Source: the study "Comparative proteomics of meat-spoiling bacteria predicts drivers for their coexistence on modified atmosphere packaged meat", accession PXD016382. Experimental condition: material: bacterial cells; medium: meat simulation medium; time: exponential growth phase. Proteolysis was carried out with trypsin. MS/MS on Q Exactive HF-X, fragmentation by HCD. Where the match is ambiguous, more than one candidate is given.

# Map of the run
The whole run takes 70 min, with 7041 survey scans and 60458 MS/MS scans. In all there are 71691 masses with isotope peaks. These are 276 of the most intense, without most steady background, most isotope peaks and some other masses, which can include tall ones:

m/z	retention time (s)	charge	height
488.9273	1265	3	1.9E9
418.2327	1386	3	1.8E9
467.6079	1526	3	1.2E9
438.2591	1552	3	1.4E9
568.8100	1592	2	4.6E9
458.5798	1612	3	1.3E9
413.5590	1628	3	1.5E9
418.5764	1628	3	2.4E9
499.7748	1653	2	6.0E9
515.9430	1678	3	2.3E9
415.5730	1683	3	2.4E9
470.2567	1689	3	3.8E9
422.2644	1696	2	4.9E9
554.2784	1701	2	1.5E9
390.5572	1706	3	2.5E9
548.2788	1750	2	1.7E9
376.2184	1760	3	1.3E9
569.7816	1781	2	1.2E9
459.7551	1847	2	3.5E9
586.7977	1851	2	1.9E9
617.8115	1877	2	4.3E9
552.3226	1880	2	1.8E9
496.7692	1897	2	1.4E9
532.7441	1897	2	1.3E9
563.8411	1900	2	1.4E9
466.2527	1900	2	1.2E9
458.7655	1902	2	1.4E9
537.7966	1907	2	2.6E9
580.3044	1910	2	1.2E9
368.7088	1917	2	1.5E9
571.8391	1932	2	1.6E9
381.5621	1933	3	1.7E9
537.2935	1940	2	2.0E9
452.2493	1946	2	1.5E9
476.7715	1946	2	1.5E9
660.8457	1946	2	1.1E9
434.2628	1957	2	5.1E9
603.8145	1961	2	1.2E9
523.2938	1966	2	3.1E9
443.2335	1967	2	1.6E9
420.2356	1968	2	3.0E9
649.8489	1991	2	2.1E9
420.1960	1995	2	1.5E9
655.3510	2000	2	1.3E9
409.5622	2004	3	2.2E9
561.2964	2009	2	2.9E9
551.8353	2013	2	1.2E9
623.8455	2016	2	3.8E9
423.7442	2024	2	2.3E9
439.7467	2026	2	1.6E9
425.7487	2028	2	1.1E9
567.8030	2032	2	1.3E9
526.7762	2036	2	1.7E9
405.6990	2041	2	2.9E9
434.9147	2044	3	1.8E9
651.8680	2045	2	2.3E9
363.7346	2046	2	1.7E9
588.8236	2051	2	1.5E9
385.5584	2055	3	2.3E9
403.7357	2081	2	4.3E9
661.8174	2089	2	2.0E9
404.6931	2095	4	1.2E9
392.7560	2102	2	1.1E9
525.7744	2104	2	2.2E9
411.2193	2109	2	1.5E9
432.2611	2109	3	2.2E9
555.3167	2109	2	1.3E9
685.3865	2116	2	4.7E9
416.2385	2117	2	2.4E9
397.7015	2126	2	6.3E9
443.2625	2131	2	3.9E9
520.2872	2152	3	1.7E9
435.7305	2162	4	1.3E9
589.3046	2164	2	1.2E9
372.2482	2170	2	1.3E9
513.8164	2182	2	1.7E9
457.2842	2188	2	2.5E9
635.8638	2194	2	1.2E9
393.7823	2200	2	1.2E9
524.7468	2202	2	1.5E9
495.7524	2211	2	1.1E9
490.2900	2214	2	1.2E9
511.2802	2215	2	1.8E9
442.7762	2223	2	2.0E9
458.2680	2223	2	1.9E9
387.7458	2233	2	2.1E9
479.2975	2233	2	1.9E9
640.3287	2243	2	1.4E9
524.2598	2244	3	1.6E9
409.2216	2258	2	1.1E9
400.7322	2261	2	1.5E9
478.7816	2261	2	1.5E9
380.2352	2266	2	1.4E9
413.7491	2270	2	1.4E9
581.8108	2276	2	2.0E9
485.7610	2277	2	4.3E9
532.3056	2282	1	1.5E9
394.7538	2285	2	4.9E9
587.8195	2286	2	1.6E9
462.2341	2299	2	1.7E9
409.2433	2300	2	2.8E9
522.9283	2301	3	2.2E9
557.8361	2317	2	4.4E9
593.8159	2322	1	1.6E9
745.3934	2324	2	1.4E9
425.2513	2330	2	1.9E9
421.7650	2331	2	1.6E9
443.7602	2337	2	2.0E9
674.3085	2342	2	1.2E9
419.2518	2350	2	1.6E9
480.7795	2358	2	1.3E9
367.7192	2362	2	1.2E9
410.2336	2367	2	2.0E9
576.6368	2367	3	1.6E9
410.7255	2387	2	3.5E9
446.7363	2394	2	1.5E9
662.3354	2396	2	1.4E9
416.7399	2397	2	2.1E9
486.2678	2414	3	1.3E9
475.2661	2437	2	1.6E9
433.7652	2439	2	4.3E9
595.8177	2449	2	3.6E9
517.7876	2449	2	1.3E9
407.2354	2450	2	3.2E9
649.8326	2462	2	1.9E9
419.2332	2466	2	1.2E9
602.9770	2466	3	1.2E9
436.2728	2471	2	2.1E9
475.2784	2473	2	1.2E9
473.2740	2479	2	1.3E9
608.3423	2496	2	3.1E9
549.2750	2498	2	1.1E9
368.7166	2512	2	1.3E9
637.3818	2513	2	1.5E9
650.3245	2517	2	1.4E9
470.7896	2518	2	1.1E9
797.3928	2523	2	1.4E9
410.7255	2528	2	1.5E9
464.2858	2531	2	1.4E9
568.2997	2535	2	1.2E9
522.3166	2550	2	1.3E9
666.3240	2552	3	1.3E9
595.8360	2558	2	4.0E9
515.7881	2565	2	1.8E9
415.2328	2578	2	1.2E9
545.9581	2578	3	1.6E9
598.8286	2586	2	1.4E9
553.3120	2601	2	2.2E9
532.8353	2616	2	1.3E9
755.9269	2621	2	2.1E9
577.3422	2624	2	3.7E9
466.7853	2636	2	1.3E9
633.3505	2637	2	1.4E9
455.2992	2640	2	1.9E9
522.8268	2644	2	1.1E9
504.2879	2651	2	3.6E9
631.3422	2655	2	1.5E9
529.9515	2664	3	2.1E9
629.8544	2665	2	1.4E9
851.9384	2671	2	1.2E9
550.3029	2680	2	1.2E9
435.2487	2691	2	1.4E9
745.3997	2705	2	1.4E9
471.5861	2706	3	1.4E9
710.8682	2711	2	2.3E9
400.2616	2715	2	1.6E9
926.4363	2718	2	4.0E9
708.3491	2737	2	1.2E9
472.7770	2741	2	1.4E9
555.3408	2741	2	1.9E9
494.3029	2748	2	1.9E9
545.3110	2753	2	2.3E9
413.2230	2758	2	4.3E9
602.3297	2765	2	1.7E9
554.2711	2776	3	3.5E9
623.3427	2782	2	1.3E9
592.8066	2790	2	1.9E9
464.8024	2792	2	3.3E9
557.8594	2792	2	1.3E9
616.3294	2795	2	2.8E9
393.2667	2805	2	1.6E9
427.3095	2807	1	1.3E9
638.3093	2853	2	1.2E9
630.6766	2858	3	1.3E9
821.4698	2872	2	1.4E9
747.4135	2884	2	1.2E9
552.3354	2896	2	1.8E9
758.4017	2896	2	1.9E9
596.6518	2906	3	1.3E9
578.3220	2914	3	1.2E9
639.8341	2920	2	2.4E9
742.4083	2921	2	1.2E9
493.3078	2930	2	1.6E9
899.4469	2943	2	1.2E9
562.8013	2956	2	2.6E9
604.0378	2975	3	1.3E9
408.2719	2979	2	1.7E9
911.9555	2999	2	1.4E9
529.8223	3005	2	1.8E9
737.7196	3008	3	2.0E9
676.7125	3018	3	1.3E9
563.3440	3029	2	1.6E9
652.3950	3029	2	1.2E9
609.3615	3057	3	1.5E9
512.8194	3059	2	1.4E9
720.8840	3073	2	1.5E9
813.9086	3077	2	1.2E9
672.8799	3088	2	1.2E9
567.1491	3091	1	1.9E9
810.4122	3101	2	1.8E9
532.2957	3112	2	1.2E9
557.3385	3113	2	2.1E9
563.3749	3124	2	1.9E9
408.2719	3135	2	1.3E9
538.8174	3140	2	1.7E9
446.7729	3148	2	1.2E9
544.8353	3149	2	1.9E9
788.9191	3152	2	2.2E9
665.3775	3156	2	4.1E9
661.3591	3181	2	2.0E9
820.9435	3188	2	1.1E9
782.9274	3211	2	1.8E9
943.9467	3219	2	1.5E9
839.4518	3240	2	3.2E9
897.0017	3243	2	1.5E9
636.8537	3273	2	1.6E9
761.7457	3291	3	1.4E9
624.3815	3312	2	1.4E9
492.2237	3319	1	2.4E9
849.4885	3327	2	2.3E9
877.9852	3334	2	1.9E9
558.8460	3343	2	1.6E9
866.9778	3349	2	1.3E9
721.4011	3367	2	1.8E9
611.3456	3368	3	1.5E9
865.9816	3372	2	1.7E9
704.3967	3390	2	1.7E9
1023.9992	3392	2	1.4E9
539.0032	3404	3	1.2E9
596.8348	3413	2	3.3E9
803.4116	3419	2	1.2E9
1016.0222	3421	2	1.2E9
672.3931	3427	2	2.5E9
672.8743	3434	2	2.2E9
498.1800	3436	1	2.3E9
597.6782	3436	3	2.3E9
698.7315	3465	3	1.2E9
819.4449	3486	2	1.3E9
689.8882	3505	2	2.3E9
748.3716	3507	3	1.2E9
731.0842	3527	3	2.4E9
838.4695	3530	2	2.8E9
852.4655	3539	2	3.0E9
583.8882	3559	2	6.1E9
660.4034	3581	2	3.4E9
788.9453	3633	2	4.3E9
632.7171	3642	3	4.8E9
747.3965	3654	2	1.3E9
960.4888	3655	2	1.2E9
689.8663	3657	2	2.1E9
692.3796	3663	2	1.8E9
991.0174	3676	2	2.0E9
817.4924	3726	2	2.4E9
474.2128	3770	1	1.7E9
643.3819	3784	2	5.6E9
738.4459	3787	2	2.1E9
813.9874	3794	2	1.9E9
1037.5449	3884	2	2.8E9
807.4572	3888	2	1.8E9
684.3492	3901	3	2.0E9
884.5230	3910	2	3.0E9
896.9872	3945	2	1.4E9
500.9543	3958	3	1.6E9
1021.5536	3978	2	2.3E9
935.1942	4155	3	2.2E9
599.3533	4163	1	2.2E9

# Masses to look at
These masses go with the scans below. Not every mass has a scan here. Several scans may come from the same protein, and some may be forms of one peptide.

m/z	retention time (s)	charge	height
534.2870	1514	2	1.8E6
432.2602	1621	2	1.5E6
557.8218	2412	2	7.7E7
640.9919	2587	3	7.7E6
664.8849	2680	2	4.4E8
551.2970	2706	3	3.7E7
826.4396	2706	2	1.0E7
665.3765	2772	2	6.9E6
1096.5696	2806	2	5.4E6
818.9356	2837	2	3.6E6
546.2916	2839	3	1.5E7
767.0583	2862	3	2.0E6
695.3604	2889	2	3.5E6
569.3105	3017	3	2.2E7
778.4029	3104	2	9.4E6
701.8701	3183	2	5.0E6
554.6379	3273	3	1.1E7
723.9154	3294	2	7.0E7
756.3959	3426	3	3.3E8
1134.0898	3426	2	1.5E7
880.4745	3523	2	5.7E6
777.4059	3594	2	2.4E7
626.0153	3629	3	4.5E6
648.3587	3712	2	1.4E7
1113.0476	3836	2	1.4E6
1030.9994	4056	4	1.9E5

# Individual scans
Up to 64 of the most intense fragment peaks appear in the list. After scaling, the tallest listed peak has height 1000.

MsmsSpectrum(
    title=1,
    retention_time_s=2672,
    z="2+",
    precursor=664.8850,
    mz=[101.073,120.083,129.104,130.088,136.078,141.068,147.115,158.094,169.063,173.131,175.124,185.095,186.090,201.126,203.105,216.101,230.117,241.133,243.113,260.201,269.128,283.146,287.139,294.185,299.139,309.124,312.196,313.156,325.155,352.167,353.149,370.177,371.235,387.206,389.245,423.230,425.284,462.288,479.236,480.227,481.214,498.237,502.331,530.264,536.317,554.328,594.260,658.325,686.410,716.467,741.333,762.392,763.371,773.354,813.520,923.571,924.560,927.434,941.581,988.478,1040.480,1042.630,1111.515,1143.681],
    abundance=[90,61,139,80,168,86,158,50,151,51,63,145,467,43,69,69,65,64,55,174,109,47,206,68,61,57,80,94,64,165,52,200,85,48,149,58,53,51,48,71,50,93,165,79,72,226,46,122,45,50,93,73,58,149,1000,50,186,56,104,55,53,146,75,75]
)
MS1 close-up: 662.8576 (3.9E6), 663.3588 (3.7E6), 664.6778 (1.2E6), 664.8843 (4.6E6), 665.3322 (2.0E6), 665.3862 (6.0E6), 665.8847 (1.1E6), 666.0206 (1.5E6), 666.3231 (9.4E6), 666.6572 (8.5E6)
Ions assigned:
m/z 147.12: y_1
m/z 260.20: y_2
m/z 389.25: y_3
m/z 502.33: y_4
m/z 716.47: y_6
m/z 813.52: y_7
m/z 941.58: y_8
m/z 1042.63: y_9
m/z 1143.68: y_10
m/z 186.09: b_2
m/z 287.14: b_3
m/z 129.10: y_1-H2O
m/z 130.09: y_1-NH3
m/z 371.24: y_3-H2O
m/z 923.57: y_8-H2O
m/z 924.56: y_8-NH3
m/z 462.29: y_8-H2O^2
m/z 169.06: b_2-NH3
m/z 269.13: b_3-H2O
m/z 370.18: b_4-H2O
m/z 498.24: b_5-H2O
m/z 158.09: a_2
m/z 185.10: int TT-H2O
m/z 203.11: int TT
m/z 216.10: int NT
m/z 230.12: int TQ
m/z 294.19: int PTI-H2O
m/z 312.20: int PTI
m/z 425.28: int PTII
m/z 554.33: int PTIIE
m/z 101.07: Q immonium
Best candidate: ANTTQPTIIEIK
ID confidence: 0.99

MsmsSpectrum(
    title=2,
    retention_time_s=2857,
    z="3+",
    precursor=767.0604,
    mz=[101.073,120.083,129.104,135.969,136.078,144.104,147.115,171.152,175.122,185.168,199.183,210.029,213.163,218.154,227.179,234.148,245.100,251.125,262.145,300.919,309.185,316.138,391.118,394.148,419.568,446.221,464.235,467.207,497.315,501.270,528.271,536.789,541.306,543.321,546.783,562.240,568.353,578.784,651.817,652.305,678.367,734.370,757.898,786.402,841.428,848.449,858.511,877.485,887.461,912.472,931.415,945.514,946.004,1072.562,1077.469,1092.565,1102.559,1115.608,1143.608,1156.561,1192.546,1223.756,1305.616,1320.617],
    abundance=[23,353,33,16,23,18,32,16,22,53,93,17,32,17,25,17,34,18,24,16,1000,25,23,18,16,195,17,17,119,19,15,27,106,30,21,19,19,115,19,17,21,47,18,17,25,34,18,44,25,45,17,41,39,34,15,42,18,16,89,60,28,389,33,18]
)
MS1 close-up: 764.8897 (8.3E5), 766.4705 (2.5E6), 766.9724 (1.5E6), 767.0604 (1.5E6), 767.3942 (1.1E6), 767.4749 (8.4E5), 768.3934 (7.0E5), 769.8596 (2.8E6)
Ions assigned:
m/z 175.12: y_1
m/z 464.24: y_3
m/z 678.37: y_5
m/z 841.43: y_6
m/z 912.47: y_7
m/z 1156.56: y_9
m/z 578.78: y_9^2
m/z 467.21: b_5
m/z 734.37: b_8
m/z 501.27: b_11^2
m/z 1072.56: b_12
m/z 536.79: b_12^2
m/z 1143.61: b_13
m/z 446.22: y_3-H2O
m/z 1092.57: y_9-CH4SO
m/z 546.78: y_9-CH4SO^2
m/z 528.27: b_12-NH3^2
m/z 1115.61: a_13
m/z 316.14: int APM[Oxidation]
m/z 136.08: Y immonium
Best candidate: ANSGHPGLPLGAAPM[Oxidation]AYTLW[Oxidation]SR
ID confidence: 0.40

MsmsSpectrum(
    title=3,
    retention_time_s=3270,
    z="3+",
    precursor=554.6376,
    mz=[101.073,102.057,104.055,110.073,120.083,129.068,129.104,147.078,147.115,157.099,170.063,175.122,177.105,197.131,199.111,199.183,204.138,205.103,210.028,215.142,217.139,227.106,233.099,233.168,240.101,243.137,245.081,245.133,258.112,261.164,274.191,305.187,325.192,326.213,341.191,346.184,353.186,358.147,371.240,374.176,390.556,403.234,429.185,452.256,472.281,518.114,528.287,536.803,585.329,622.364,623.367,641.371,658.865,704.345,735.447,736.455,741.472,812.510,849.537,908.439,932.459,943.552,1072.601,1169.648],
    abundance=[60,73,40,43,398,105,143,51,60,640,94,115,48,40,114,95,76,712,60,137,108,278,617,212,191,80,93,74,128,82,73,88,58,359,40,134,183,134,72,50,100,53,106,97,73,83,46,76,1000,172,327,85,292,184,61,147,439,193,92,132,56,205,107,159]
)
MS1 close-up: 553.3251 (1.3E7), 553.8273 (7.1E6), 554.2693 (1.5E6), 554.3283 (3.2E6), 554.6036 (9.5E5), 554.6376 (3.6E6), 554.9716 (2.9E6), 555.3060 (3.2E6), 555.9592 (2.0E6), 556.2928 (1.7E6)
Ions assigned:
m/z 175.12: y_1
m/z 403.23: y_3
m/z 741.47: y_6
m/z 371.24: y_6^2
m/z 812.51: y_7
m/z 943.55: y_8
m/z 472.28: y_8^2
m/z 1072.60: y_9
m/z 536.80: y_9^2
m/z 1169.65: y_10
m/z 585.33: y_10^2
m/z 658.87: y_11^2
m/z 233.10: b_2
m/z 346.18: b_3
m/z 528.29: y_9-NH3^2
m/z 205.10: a_2
m/z 199.11: int PE-CO
m/z 217.14: int FP-CO
m/z 227.11: int PE
m/z 233.17: int IF-CO
m/z 245.13: int FP
m/z 261.16: int IF
m/z 358.15: int PEM
m/z 374.18: int FPE
m/z 429.19: int PEMA
m/z 102.06: E immonium
m/z 104.06: M immonium
m/z 120.08: F immonium
Best candidate: TMIFPEMAPLKVER
ID confidence: 0.99

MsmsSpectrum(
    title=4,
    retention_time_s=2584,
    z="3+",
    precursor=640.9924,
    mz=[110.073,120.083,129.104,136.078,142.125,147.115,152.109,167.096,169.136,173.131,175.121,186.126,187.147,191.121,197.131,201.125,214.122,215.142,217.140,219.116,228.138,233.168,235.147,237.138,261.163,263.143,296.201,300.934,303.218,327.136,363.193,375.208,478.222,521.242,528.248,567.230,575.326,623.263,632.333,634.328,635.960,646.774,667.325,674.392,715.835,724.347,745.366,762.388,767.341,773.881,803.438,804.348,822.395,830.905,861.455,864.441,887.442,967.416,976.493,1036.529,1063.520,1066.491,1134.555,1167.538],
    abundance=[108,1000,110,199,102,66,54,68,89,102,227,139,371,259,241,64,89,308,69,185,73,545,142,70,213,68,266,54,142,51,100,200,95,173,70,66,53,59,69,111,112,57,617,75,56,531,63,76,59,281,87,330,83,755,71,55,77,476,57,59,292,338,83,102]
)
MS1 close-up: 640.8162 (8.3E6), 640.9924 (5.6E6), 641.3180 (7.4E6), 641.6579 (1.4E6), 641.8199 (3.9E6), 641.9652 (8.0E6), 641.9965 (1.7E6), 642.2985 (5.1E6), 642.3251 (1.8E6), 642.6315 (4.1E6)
Ions assigned:
m/z 175.12: y_1
m/z 667.33: y_11^2
m/z 724.35: y_12^2
m/z 773.88: y_13^2
m/z 830.91: y_14^2
m/z 887.44: y_15^2
m/z 261.16: b_2
m/z 375.21: b_3
m/z 715.84: y_12-NH3^2
m/z 822.40: y_14-NH3^2
m/z 233.17: a_2
m/z 186.13: int NV-CO
m/z 214.12: int NV
m/z 228.14: int LN
m/z 120.08: F immonium
Best candidate: FLNVNPSNTTWSNRDR
ID confidence: 0.90
Apparently also in the isolation window: LTVYYYDTDK/2 at m/z 640.81, with y_1 147.12, b_2 215.14, y_3 363.19, y_4 478.22, y_6 804.35, y_7 967.42, y_8 1066.49, y_9 1167.54

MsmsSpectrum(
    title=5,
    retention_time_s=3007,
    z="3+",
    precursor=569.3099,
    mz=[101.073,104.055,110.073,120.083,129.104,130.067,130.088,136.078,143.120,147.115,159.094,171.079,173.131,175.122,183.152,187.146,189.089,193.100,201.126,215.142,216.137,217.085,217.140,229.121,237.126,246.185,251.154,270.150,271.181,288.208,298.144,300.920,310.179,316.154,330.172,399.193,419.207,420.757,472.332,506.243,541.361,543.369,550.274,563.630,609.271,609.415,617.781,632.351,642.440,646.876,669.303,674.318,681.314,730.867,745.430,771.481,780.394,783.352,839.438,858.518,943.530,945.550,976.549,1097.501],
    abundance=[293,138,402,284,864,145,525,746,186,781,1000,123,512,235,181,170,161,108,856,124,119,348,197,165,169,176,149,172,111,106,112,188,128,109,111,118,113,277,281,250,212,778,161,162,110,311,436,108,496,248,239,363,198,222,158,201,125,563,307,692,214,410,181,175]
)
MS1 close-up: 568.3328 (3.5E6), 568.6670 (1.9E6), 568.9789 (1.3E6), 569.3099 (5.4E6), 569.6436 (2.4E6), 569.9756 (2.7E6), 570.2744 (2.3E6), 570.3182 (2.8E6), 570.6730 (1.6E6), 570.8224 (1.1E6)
Ions assigned:
m/z 147.12: y_1
m/z 246.19: y_2
m/z 609.42: y_5
m/z 419.21: b_3
m/z 506.24: b_4
m/z 669.30: b_5
m/z 783.35: b_6
m/z 1097.50: b_8
m/z 617.78: b_9^2
m/z 674.32: b_10^2
m/z 730.87: b_11^2
m/z 780.39: b_12^2
m/z 129.10: y_1-H2O
m/z 130.09: y_1-NH3
m/z 609.27: b_9-NH3^2
m/z 563.63: p-NH3^3
m/z 101.07: Q immonium
m/z 110.07: H immonium
m/z 120.08: F immonium
m/z 136.08: Y immonium
m/z 159.09: W immonium
Best candidate: RFDSYNWQHLLVK
ID confidence: 0.99

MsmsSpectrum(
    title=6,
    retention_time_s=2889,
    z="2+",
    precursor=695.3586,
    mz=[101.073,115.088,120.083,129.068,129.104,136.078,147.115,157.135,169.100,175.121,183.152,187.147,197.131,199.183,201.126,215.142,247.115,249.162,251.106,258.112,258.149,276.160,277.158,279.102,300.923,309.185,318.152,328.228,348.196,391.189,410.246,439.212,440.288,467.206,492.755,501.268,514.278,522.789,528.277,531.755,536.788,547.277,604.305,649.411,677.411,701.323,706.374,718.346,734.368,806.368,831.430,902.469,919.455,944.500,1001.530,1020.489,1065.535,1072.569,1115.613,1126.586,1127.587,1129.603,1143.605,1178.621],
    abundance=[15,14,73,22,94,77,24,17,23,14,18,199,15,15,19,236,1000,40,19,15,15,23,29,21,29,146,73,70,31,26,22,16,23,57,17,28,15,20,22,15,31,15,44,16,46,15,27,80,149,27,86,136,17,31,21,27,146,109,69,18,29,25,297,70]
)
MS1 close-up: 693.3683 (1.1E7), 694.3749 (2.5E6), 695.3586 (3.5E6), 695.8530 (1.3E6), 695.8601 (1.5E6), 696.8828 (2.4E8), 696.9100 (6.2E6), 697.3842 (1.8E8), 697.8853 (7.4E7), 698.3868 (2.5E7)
Ions assigned:
m/z 247.12: y_2
m/z 318.15: y_3
m/z 467.21: b_5
m/z 734.37: b_8
m/z 944.50: b_10
m/z 1001.53: b_11
m/z 501.27: b_11^2
m/z 1072.57: b_12
m/z 536.79: b_12^2
m/z 1143.61: b_13
m/z 492.76: b_11-NH3^2
m/z 528.28: b_12-NH3^2
m/z 1126.59: b_13-NH3
m/z 439.21: a_5
m/z 706.37: a_8
m/z 1115.61: a_13
m/z 101.07: int GA-CO
m/z 129.07: int GA
m/z 169.10: int AP
m/z 410.25: int PLGAA
Best candidate: ANSGHPGLPLGAAPM
ID confidence: 0.80

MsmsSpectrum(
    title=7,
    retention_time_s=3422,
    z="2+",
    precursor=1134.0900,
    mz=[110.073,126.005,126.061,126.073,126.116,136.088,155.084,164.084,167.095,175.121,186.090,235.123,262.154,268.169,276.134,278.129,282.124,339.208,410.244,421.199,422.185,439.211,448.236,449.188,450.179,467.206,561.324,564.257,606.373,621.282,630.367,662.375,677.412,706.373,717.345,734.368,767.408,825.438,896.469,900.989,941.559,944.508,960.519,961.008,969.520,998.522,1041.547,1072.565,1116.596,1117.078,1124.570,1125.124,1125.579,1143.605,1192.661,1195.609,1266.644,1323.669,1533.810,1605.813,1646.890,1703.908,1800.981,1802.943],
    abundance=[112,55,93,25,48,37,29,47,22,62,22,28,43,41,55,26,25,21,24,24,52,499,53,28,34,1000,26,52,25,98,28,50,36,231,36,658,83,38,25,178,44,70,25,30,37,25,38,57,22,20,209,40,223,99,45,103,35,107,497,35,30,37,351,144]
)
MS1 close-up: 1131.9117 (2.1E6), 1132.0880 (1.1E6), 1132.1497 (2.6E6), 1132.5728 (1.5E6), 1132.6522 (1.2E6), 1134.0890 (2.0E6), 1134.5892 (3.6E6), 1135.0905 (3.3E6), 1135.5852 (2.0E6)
Ions assigned:
m/z 175.12: y_1
m/z 262.15: y_2
m/z 448.24: y_3
m/z 561.32: y_4
m/z 662.38: y_5
m/z 825.44: y_6
m/z 896.47: y_7
m/z 1124.57: y_9
m/z 1195.61: y_10
m/z 1266.64: y_11
m/z 1323.67: y_12
m/z 1533.81: y_14
m/z 767.41: y_14^2
m/z 1646.89: y_15
m/z 1703.91: y_16
m/z 1800.98: y_17
m/z 900.99: y_17^2
m/z 969.52: y_18^2
m/z 1041.55: y_20^2
m/z 186.09: b_2
m/z 467.21: b_5
m/z 564.26: b_6
m/z 621.28: b_7
m/z 734.37: b_8
m/z 944.51: b_10
m/z 1072.57: b_12
m/z 1143.61: b_13
m/z 1605.81: b_17
m/z 960.52: y_18-H2O^2
m/z 961.01: y_18-NH3^2
m/z 450.18: b_5-NH3
m/z 717.35: b_8-NH3
m/z 439.21: a_5
m/z 706.37: a_8
m/z 1125.58: p-NH3^2
m/z 155.08: int PG
m/z 235.12: int HP
m/z 268.17: int PGL
m/z 282.12: int SGH
m/z 339.21: int PLGA
m/z 410.24: int PLGAA
m/z 110.07: H immonium
Best candidate: ANSGHPGLPLGAAPMAYTLWSR
ID confidence: 0.99

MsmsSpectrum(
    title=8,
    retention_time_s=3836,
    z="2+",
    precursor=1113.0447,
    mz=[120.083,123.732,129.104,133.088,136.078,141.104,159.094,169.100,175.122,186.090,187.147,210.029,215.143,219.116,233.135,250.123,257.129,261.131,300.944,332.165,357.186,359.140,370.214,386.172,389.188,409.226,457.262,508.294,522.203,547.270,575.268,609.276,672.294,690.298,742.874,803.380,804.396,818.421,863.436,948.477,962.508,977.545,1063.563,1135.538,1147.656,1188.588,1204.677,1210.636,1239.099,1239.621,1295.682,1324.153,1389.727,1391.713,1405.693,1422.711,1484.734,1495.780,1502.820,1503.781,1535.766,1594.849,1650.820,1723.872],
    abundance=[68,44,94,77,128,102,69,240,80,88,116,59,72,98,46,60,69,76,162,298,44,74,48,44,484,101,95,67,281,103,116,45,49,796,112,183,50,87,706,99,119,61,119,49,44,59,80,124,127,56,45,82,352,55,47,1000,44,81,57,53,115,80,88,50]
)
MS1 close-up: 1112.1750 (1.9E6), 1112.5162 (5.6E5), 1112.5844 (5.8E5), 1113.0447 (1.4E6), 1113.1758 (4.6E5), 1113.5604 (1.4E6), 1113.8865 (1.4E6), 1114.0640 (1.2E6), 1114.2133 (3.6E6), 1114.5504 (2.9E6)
Ions assigned:
m/z 175.12: y_1
m/z 409.23: y_3
m/z 508.29: y_4
m/z 863.44: y_7
m/z 962.51: y_8
m/z 1063.56: y_9
m/z 1210.64: y_10
m/z 1422.71: y_12
m/z 1650.82: y_14
m/z 169.10: b_2
m/z 332.17: b_3
m/z 389.19: b_4
m/z 575.27: b_5
m/z 690.30: b_6
m/z 803.38: b_7
m/z 1405.69: y_12-NH3
m/z 672.29: b_6-H2O
m/z 141.10: a_2
m/z 359.14: int GWD
m/z 522.20: int YGWD
m/z 120.08: F immonium
m/z 136.08: Y immonium
m/z 159.09: W immonium
Best candidate: [Delta:H(2)C(2)]-AAYGWDLPDFTVPEEVYAR
ID confidence: 0.90

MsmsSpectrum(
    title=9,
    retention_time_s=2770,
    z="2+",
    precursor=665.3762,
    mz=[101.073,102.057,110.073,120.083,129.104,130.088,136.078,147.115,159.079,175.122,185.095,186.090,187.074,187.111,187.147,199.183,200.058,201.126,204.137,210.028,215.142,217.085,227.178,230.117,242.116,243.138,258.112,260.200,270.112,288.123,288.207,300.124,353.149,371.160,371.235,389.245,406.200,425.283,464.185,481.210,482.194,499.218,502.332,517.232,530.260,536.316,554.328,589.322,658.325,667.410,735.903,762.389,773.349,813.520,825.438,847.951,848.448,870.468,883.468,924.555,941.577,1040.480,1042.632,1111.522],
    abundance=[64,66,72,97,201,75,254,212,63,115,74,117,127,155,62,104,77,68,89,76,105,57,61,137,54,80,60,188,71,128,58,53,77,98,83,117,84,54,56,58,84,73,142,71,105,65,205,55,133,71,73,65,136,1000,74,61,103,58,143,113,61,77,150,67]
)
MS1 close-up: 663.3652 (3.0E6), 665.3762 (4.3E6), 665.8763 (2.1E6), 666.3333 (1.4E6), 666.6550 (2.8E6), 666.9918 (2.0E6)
Against scan 1, the neutral mass is about 0.98 Da heavier. Shared peaks include that scan's y_1, y_2, y_3, y_4, y_7, y_8 and y_9. Moved by the same mass: scan 1's b_2 to 187.07, b_3 to 288.12.
Ions assigned:
m/z 147.12: y_1
m/z 260.20: y_2
m/z 389.25: y_3
m/z 502.33: y_4
m/z 813.52: y_7
m/z 941.58: y_8
m/z 1042.63: y_9
m/z 187.07: b_2
m/z 288.12: b_3
m/z 517.23: b_5
m/z 129.10: y_1-H2O
m/z 130.09: y_1-NH3
m/z 371.24: y_3-H2O
m/z 924.56: y_8-NH3
m/z 270.11: b_3-H2O
m/z 371.16: b_4-H2O
m/z 499.22: b_5-H2O
m/z 159.08: a_2
m/z 425.28: int PTII
m/z 554.33: int PTIIE
m/z 667.41: int PTIIEI
m/z 101.07: Q immonium
m/z 102.06: E immonium
Best candidate: AN[Deamidated]TTQPTIIEIK
ID confidence: 0.98

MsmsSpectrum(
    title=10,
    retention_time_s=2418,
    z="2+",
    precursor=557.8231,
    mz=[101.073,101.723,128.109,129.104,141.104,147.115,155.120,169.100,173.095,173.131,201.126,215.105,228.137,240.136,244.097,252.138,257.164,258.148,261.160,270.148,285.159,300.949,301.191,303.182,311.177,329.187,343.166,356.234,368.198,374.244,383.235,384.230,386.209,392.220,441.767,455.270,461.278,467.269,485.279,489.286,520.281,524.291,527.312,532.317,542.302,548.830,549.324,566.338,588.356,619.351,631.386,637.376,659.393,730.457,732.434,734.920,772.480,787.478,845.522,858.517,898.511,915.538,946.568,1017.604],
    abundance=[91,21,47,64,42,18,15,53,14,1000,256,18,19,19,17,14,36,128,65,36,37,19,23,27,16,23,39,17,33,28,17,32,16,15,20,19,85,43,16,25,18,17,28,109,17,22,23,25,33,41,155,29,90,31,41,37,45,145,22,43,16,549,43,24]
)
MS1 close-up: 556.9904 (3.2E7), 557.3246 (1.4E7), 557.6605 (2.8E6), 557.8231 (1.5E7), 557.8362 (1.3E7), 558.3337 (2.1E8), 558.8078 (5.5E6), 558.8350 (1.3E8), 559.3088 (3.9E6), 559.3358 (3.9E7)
Ions assigned:
m/z 489.29: y_4
m/z 588.36: y_5
m/z 659.39: y_6
m/z 772.48: y_7
m/z 215.11: b_2
m/z 343.17: b_3
m/z 441.77: y_8-H2O^2
m/z 101.07: Q immonium
Best candidate: VDQLAVNSIR
ID confidence: 0.90

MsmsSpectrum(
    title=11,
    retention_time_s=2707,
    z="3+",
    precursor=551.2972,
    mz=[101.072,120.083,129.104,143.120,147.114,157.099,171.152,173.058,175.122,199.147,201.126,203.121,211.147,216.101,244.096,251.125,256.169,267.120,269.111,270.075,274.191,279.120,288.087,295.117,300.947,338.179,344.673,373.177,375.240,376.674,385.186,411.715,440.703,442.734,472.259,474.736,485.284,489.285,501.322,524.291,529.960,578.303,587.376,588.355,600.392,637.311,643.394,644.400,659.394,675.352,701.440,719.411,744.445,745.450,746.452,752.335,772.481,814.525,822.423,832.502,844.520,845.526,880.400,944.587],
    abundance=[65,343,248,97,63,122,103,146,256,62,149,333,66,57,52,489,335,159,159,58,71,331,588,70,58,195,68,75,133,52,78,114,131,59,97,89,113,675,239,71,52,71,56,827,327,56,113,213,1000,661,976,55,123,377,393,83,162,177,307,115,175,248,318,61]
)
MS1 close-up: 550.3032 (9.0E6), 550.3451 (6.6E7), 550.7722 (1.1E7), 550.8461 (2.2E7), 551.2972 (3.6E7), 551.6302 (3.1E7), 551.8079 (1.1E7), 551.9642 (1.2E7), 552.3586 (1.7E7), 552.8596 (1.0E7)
Compared with scan 10, the neutral mass is about 537.24 Da heavier. Shared peaks include scan 10's y_4, y_5, y_6 and y_7. Moved by the same mass: scan 10's b_2 to 752.34 (b_6 here), b_3 to 880.40 (b_7 here).
Ions assigned:
m/z 175.12: y_1
m/z 375.24: y_3
m/z 489.29: y_4
m/z 588.36: y_5
m/z 659.39: y_6
m/z 772.48: y_7
m/z 295.12: b_2
m/z 637.31: b_5
m/z 752.34: b_6
m/z 376.67: b_6^2
m/z 880.40: b_7
m/z 440.70: b_7^2
m/z 472.26: y_4-NH3
m/z 267.12: a_2
m/z 529.96: p-CH4SO^3
m/z 101.07: Q immonium
m/z 120.08: F immonium
Best candidate: M[Oxidation]FDKVDQLAVNSIR
ID confidence: 0.99
Apparently also in the isolation window: DGDITVNIVR/2 at m/z 551.31, with b_2 173.06, y_2 274.19, b_3 288.09, y_4 501.32, y_5 600.39, y_6 701.44, y_7 814.53

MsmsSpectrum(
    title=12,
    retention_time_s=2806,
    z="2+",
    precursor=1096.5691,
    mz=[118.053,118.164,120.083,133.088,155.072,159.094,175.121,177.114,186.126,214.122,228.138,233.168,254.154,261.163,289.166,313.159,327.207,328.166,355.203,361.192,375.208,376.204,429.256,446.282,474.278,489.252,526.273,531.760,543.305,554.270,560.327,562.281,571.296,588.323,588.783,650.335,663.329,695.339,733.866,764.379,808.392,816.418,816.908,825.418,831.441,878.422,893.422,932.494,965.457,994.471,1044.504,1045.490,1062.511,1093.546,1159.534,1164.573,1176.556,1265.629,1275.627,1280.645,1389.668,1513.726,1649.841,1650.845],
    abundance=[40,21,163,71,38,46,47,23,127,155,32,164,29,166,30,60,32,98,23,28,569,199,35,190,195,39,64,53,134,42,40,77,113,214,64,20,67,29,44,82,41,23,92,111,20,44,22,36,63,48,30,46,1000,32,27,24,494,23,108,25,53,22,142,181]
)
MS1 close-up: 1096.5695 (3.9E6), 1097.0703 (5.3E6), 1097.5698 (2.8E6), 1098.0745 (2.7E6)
Ions assigned:
m/z 175.12: y_1
m/z 289.17: y_2
m/z 562.28: y_4
m/z 663.33: y_5
m/z 764.38: y_6
m/z 878.42: y_7
m/z 965.46: y_8
m/z 1062.51: y_9
m/z 531.76: y_9^2
m/z 1176.56: y_10
m/z 588.78: y_10^2
m/z 1275.63: y_11
m/z 1389.67: y_12
m/z 695.34: y_12^2
m/z 825.42: y_14^2
m/z 1044.50: y_9-H2O
m/z 1045.49: y_9-NH3
m/z 1159.53: y_10-NH3
m/z 816.42: y_14-H2O^2
m/z 816.91: y_14-NH3^2
m/z 186.13: int NV-CO
m/z 214.12: int NV
m/z 228.14: int LN
m/z 233.17: int FL-CO
m/z 261.16: int FL
m/z 327.21: int LNV
m/z 328.17: int NVN
m/z 375.21: int FLN
m/z 474.28: int FLNV
m/z 120.08: F immonium
m/z 159.09: W immonium
Best candidate: LWSRFLNVNPSNTTWSNR
ID confidence: 0.99

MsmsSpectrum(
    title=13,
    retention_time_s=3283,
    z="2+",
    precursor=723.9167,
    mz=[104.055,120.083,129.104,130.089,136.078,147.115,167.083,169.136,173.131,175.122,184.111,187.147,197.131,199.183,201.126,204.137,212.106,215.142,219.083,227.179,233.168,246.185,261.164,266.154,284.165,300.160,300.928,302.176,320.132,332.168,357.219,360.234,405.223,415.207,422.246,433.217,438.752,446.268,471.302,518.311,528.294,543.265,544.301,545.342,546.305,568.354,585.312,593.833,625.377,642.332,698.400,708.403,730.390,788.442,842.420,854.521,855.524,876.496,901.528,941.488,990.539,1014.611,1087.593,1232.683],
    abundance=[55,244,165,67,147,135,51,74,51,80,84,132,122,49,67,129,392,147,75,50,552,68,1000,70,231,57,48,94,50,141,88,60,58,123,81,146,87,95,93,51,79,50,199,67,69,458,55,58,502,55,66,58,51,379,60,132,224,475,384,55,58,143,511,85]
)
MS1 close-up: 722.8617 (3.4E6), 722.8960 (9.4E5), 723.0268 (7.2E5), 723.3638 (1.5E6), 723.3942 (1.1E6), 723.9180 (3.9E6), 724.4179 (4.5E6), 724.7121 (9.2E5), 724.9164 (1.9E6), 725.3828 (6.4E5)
Ions assigned:
m/z 147.12: y_1
m/z 204.14: y_2
m/z 471.30: y_5
m/z 568.35: y_6
m/z 625.38: y_7
m/z 788.44: y_8
m/z 901.53: y_9
m/z 1014.61: y_10
m/z 1232.68: y_12
m/z 215.14: b_2
m/z 302.18: b_3
m/z 433.22: b_4
m/z 546.31: b_5
m/z 129.10: y_1-H2O
m/z 130.09: y_1-NH3
m/z 357.22: y_4-NH3
m/z 197.13: b_2-H2O
m/z 284.17: b_3-H2O
m/z 415.21: b_4-H2O
m/z 528.29: b_5-H2O
m/z 187.15: a_2
m/z 405.22: a_4
m/z 518.31: a_5
m/z 320.13: int TSM
m/z 332.17: int SMI
m/z 422.25: int PPGIG
m/z 104.06: M immonium
m/z 136.08: Y immonium
Best candidate: LTSMILYGPPGIGK
ID confidence: 0.99

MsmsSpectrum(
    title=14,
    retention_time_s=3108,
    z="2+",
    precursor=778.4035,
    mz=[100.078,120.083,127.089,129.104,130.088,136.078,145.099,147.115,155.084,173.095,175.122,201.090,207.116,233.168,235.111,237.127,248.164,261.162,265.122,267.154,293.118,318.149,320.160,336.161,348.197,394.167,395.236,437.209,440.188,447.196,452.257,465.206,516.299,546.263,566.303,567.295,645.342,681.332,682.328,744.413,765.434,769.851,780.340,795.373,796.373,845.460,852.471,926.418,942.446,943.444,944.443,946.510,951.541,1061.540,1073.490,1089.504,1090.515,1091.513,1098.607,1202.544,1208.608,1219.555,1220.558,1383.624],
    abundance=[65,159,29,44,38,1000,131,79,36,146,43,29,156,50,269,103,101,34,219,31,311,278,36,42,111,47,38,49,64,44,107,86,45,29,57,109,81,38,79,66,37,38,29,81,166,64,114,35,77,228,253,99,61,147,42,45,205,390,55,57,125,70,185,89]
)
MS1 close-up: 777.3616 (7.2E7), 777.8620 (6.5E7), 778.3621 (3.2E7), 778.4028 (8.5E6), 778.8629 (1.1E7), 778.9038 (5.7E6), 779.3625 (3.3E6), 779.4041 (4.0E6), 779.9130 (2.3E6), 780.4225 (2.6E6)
Ions assigned:
m/z 175.12: y_1
m/z 516.30: y_4
m/z 645.34: y_5
m/z 744.41: y_6
m/z 845.46: y_7
m/z 946.51: y_8
m/z 1061.54: y_9
m/z 1208.61: y_10
m/z 235.11: b_2
m/z 348.20: b_3
m/z 207.12: a_2
m/z 120.08: F immonium
m/z 136.08: Y immonium
Best candidate: AYLFDTTVENNIR
ID confidence: 0.99
Apparently also in the isolation window: ATYEFFNDNGFTK/2 at m/z 777.36, with y_1 147.12, b_2 173.10, y_2 248.16, b_3 336.16, y_3 395.24, y_4 452.26, b_4 465.21, y_5 566.30, y_6 681.33, y_7 795.37, y_8 942.45

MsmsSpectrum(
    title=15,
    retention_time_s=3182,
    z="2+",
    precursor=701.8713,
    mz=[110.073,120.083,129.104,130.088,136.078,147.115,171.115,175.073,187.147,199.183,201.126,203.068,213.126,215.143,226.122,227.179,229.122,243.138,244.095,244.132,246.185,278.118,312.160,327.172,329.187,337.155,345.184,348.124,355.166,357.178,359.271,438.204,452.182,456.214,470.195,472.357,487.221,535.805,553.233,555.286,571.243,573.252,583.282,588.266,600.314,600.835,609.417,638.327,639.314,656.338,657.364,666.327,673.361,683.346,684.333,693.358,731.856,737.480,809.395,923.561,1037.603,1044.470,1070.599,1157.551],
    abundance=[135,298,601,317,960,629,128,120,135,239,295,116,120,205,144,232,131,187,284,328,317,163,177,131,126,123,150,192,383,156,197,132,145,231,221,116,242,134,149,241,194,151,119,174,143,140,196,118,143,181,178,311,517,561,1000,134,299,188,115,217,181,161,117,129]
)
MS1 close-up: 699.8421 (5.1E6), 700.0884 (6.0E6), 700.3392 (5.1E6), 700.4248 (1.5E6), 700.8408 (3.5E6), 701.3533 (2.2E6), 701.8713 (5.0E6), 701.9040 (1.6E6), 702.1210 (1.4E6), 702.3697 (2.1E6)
Compared with scan 5, this peptide measures about 303.18 Da lighter. The peaks in common include scan 5's y_1, y_2 and y_5. Moved by the same mass: scan 5's b_4 to 203.07 (b_2 here).
Ions assigned:
m/z 147.12: y_1
m/z 246.19: y_2
m/z 359.27: y_3
m/z 472.36: y_4
m/z 609.42: y_5
m/z 737.48: y_6
m/z 923.56: y_7
m/z 1037.60: y_8
m/z 600.84: y_9^2
m/z 203.07: b_2
m/z 1044.47: b_8
m/z 1157.55: b_9
m/z 129.10: y_1-H2O
m/z 130.09: y_1-NH3
m/z 348.12: b_3-H2O
m/z 175.07: a_2
m/z 693.36: p-NH3^2
m/z 110.07: H immonium
m/z 136.08: Y immonium
Best candidate: DSYNWQHLLVK
ID confidence: 0.99

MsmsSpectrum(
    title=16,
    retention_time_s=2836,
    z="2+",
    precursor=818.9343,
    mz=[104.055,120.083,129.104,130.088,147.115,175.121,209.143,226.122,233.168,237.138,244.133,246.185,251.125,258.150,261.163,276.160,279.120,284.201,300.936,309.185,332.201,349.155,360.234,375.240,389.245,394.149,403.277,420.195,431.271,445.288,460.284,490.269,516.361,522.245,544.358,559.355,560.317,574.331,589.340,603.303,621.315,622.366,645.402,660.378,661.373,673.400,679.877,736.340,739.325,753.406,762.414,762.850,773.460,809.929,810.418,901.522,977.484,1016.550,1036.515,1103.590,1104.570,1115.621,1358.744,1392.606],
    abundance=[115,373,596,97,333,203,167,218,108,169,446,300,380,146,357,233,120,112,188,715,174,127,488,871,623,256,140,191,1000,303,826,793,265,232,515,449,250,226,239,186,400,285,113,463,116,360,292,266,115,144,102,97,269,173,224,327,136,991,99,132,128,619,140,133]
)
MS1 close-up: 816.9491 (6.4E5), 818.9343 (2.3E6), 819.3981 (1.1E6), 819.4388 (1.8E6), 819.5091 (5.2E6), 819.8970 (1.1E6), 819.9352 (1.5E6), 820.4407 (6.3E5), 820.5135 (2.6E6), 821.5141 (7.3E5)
Ions assigned:
m/z 175.12: y_1
m/z 375.24: y_3
m/z 490.27: y_4
m/z 589.34: y_5
m/z 660.38: y_6
m/z 773.46: y_7
m/z 901.52: y_8
m/z 1016.55: y_9
m/z 1115.62: y_10
m/z 622.37: y_11^2
m/z 1358.74: y_12
m/z 679.88: y_12^2
m/z 753.41: y_13^2
m/z 279.12: b_2
m/z 394.15: b_3
m/z 522.25: b_4
m/z 621.32: b_5
m/z 736.34: b_6
m/z 977.48: b_8
m/z 603.30: b_5-H2O
m/z 251.13: a_2
m/z 809.93: p-H2O^2
m/z 810.42: p-NH3^2
m/z 244.13: int DK
m/z 284.20: int LAV
m/z 104.06: M immonium
m/z 120.08: F immonium
Best candidate: MFDKVDQLAVN[Deamidated]SIR
ID confidence: 0.99

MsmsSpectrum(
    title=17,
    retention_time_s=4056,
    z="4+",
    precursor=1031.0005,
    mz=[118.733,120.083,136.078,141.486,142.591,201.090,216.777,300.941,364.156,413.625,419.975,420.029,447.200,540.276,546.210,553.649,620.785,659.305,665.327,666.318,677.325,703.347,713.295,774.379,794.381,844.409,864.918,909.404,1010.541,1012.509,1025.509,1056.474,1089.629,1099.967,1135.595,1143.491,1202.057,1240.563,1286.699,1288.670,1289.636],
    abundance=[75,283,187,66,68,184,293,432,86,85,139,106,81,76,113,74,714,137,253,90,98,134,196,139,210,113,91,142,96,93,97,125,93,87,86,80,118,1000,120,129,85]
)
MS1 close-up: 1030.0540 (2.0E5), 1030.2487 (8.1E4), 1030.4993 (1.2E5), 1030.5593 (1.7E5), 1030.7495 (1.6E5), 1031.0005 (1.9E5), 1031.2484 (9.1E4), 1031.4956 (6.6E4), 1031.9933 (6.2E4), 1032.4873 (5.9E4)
Ions assigned:
m/z 665.33: y_7
m/z 794.38: y_8
m/z 909.40: y_9
m/z 1056.47: y_10
m/z 1240.56: y_12
m/z 620.79: y_12^2
m/z 677.33: y_13^2
m/z 201.09: b_2
m/z 364.16: b_3
m/z 774.38: b_7
m/z 120.08: F immonium
m/z 136.08: Y immonium
Best candidate: AEYPELAQQFVDSFEGKLPAGWDADLPSFDEGSSTASR as its M+3 isotope
ID confidence: 0.60

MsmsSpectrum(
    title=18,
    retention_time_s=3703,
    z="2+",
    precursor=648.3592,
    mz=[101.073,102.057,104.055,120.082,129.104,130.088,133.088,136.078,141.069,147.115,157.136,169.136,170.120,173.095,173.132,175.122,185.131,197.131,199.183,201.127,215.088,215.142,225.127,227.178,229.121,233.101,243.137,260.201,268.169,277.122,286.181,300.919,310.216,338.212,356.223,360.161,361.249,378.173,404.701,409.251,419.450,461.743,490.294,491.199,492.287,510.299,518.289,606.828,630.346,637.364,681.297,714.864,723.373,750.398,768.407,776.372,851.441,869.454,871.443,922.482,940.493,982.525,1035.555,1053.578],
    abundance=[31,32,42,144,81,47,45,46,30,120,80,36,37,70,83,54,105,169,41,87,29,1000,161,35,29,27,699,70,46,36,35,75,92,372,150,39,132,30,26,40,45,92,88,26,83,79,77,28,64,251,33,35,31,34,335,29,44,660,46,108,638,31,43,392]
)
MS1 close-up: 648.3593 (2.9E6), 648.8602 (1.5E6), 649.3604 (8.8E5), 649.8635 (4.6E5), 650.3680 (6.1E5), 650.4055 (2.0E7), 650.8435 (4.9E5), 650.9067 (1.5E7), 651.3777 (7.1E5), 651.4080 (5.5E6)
Ions assigned:
m/z 147.12: y_1
m/z 260.20: y_2
m/z 361.25: y_3
m/z 490.29: y_4
m/z 637.36: y_5
m/z 768.41: y_6
m/z 869.45: y_7
m/z 940.49: y_8
m/z 1053.58: y_9
m/z 243.14: b_2
m/z 356.22: b_3
m/z 129.10: y_1-H2O
m/z 130.09: y_1-NH3
m/z 750.40: y_6-H2O
m/z 851.44: y_7-H2O
m/z 922.48: y_8-H2O
m/z 461.74: y_8-H2O^2
m/z 518.29: y_9-H2O^2
m/z 225.13: b_2-H2O
m/z 338.21: b_3-H2O
m/z 409.25: b_4-H2O
m/z 510.30: b_5-H2O
m/z 102.06: a_1
m/z 215.14: a_2
m/z 157.14: int LA-CO
m/z 173.10: int AT
m/z 185.13: int LA
m/z 199.18: int LL-CO
m/z 227.18: int LL
m/z 268.17: int LAT-H2O
m/z 277.12: int FE
m/z 286.18: int LAT
m/z 360.16: int FET-H2O
m/z 378.17: int FET
m/z 104.06: M immonium
m/z 120.08: F immonium
Best candidate: ELLATMFETLK
ID confidence: 0.99

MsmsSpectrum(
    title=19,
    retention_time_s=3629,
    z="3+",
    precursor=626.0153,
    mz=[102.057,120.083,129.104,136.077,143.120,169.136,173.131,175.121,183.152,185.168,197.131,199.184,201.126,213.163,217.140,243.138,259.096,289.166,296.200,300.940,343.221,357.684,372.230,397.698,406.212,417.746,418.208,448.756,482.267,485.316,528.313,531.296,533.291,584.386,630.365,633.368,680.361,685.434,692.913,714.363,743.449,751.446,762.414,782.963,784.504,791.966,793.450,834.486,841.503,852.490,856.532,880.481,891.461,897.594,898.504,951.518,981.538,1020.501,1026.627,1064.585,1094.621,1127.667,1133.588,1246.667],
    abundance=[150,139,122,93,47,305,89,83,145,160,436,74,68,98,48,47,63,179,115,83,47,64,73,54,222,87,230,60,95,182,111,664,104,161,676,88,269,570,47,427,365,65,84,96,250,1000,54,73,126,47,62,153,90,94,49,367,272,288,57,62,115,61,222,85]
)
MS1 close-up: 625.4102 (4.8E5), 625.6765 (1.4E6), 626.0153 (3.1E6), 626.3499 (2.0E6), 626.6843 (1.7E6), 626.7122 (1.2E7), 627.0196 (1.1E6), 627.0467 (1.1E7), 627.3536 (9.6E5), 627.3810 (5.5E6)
Ions assigned:
m/z 175.12: y_1
m/z 289.17: y_2
m/z 418.21: y_3
m/z 531.30: y_4
m/z 630.37: y_5
m/z 743.45: y_6
m/z 372.23: y_6^2
m/z 856.53: y_7
m/z 633.37: b_5
m/z 762.41: b_6
m/z 891.46: b_7
m/z 1020.50: b_8
m/z 1133.59: b_9
m/z 1246.67: b_10
m/z 102.06: E immonium
m/z 136.08: Y immonium
Best candidate: KYDLLEEELLVIENR
ID confidence: 0.99

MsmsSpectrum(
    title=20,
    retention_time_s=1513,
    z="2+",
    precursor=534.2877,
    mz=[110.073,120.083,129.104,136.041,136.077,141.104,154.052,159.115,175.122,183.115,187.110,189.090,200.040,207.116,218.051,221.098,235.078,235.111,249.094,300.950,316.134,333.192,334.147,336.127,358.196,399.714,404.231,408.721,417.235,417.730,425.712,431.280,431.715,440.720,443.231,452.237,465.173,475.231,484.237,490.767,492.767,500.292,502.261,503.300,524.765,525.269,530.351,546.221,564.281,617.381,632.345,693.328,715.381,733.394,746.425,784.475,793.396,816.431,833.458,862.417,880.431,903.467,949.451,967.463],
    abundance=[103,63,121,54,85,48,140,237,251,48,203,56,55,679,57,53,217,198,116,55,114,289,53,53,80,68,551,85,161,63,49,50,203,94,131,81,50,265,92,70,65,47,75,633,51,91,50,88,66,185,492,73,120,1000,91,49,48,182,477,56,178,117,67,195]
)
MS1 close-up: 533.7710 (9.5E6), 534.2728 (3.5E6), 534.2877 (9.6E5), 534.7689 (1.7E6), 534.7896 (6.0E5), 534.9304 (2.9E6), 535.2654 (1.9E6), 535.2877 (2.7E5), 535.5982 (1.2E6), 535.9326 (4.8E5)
Ions assigned:
m/z 175.12: y_1
m/z 431.28: y_3
m/z 530.35: y_4
m/z 617.38: y_5
m/z 746.43: y_6
m/z 833.46: y_7
m/z 417.24: y_7^2
m/z 490.77: y_8^2
m/z 235.11: b_2
m/z 816.43: y_7-NH3
m/z 408.72: y_7-NH3^2
m/z 207.12: a_2
m/z 120.08: F immonium
Best candidate: SFSESVQKR
ID confidence: 0.99
Apparently also in the isolation window: VSM[Oxidation]TEVAGTR/2 at m/z 533.77, with b_2 187.11, y_3 333.19, b_3 334.15, y_4 404.23, y_5 503.30, y_6 632.35, y_7 733.39, y_8 880.43, y_9 967.46

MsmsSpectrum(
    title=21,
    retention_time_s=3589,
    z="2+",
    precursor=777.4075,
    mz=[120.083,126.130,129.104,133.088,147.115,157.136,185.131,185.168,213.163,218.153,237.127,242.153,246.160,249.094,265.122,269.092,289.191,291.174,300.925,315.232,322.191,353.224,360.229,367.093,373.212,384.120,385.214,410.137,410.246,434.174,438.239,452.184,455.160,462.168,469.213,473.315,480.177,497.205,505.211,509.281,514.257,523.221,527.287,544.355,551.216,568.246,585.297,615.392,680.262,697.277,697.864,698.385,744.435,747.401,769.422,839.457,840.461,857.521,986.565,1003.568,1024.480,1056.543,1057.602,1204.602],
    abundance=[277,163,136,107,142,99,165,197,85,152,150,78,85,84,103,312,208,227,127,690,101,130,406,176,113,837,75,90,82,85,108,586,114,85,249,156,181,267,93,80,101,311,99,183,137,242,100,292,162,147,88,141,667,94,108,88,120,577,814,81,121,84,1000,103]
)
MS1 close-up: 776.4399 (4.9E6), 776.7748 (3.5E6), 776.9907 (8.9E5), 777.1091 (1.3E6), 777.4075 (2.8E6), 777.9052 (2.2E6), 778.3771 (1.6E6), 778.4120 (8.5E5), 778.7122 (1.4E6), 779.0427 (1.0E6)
Ions assigned:
m/z 147.12: y_1
m/z 218.15: y_2
m/z 289.19: y_3
m/z 360.23: y_4
m/z 473.32: y_5
m/z 544.36: y_6
m/z 615.39: y_7
m/z 744.44: y_8
m/z 857.52: y_9
m/z 986.57: y_10
m/z 1057.60: y_11
m/z 269.09: b_3
m/z 384.12: b_4
m/z 497.21: b_5
m/z 568.25: b_6
m/z 129.10: y_1-H2O
m/z 367.09: b_4-NH3
m/z 480.18: b_5-NH3
m/z 551.22: b_6-NH3
m/z 680.26: b_7-NH3
m/z 469.21: a_5
m/z 157.14: int LA-CO
m/z 185.13: int LA
m/z 385.21: int IEAA
Best candidate: D[Dehydrated]GNDLAEIEAAIAAAK
ID confidence: 0.75
Runners-up: DGND[Dehydrated]LAEIEAAIAAAK - 0.10
Localization is not certain.

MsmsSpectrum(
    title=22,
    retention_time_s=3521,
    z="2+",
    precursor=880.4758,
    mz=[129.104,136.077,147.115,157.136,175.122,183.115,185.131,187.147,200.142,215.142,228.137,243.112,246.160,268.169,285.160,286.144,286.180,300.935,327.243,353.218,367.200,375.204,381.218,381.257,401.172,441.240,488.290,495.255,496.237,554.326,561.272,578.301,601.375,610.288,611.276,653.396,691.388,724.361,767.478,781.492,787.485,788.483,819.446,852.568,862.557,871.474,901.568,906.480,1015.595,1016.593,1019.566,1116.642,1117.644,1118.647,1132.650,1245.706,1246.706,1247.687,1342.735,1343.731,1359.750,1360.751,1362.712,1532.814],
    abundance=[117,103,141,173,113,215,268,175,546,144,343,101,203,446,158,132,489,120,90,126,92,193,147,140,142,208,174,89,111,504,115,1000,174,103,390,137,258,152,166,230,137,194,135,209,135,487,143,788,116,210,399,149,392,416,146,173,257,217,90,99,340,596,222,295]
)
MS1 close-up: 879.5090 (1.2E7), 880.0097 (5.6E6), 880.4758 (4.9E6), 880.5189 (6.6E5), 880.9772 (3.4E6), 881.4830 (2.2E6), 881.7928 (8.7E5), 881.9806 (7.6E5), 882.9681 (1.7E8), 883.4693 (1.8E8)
Ions assigned:
m/z 147.12: y_1
m/z 367.20: y_3
m/z 578.30: y_5
m/z 691.39: y_6
m/z 819.45: y_7
m/z 906.48: y_8
m/z 1019.57: y_9
m/z 1132.65: y_10
m/z 1247.69: y_11
m/z 1362.71: y_12
m/z 1532.81: y_14
m/z 228.14: b_2
m/z 285.16: b_3
m/z 129.10: y_1-H2O
m/z 561.27: y_5-NH3
m/z 381.22: b_4-NH3
m/z 610.29: b_6-H2O
m/z 611.28: b_6-NH3
m/z 724.36: b_7-NH3
m/z 200.14: a_2
m/z 871.47: p-H2O^2
m/z 286.14: int GLD
m/z 401.17: int GLDD
m/z 136.08: Y immonium
Best candidate: QVGLDDLISQLPNGYK
ID confidence: 0.99
Apparently also in the isolation window: ALTINQTDLSVIIEAR/2 at m/z 879.01, with y_1 175.12, b_2 185.13, y_2 246.16, b_3 286.18, y_3 375.20, y_4 488.29, y_5 601.38, y_9 1015.60, y_10 1116.64

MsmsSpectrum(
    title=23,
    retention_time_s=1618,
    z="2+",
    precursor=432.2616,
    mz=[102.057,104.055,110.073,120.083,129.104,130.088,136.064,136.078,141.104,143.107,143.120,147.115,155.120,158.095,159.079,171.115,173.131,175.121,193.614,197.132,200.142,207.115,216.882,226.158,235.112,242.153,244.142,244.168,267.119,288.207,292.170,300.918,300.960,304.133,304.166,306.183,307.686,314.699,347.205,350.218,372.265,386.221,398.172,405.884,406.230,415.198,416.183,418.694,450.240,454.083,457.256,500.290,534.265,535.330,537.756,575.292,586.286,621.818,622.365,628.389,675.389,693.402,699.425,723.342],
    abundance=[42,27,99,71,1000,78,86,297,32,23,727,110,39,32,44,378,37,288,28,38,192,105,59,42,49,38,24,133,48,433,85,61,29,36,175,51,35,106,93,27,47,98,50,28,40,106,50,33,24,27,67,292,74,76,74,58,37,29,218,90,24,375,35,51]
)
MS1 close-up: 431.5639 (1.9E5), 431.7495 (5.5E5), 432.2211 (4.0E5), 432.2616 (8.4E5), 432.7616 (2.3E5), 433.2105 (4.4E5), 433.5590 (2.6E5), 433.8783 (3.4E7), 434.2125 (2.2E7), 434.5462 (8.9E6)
Ions assigned:
m/z 147.12: y_1
m/z 244.17: y_2
m/z 372.27: y_3
m/z 535.33: y_4
m/z 622.37: y_5
m/z 693.40: y_6
m/z 347.21: y_6^2
m/z 171.12: b_2
m/z 242.15: b_3
m/z 129.10: y_1-H2O
m/z 130.09: y_1-NH3
m/z 226.16: y_2-H2O
m/z 675.39: y_6-H2O
m/z 143.12: a_2
m/z 450.24: int ASYK
m/z 136.08: Y immonium
Best candidate: GLASYKPK
ID confidence: 0.99

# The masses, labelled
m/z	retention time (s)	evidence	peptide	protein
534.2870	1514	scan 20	SFSESVQKR	tkt
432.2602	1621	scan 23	GLASYKPK	rarA
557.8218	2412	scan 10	VDQLAVNSIR	tkt
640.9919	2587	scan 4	FLNVNPSNTTWSNRDR	tkt
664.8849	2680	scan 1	ANTTQPTIIEIK	tkt
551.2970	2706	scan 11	M[Oxidation]FDKVDQLAVNSIR	tkt
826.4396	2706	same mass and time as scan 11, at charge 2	M[Oxidation]FDKVDQLAVNSIR	tkt
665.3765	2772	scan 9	AN[Deamidated]TTQPTIIEIK	tkt
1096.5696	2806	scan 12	LWSRFLNVNPSNTTWSNR	tkt
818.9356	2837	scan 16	MFDKVDQLAVN[Deamidated]SIR	tkt
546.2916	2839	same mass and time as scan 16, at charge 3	MFDKVDQLAVN[Deamidated]SIR	tkt
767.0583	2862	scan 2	ANSGHPGLPLGAAPM[Oxidation]AYTLW[Oxidation]SR (only a guess)	tkt, if the peptide is right
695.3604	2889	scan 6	ANSGHPGLPLGAAPM (uncertain)	tkt, if the peptide is right
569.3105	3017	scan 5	RFDSYNWQHLLVK	tkt
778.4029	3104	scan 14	AYLFDTTVENNIR	cydD
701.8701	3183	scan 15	DSYNWQHLLVK	tkt
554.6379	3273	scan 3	TMIFPEMAPLKVER	cydD
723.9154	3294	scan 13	LTSMILYGPPGIGK	rarA
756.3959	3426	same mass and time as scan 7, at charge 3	ANSGHPGLPLGAAPMAYTLWSR	tkt
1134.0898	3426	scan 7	ANSGHPGLPLGAAPMAYTLWSR	tkt
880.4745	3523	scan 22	QVGLDDLISQLPNGYK	cydD
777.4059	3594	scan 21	D[Dehydrated]GNDLAEIEAAIAAAK (site uncertain)	tkt
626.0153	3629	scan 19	KYDLLEEELLVIENR	cydD
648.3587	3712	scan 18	ELLATMFETLK	cydD
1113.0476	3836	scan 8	[Delta:H(2)C(2)]-AAYGWDLPDFTVPEEVYAR	tkt
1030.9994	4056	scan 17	AEYPELAQQFVDSFEGKLPAGWDADLPSFDEGSSTASR as its M+3 isotope (uncertain)	tkt, if the peptide is right

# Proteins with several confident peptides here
- Scans 1, 4, 5, 7, 8, 9, 10, 11, 12, 15, 16, 20 and 21: 11 peptides of Transketolase (tkt, A0A1D2K664). These scans cover residues 1-14, 24-61, 198-246 and 276-294 of its 663 residues. Scans 2, 6 and 17 may belong here too.
- Scans 3, 14, 18, 19 and 22: 5 peptides of ABC membrane transporter (ATP-binding protein) required for cytochrome bb' function (cydD, A0A2X0SF69). These scans cover residues 222-236, 332-345, 424-436, 453-468 and 515-525 of its 584 residues.
- Scans 13 and 23: 2 peptides of Replication-associated recombination protein A (rarA, A0A2X0QDE6). These scans cover residues 41-54 and 171-178 of its 430 residues.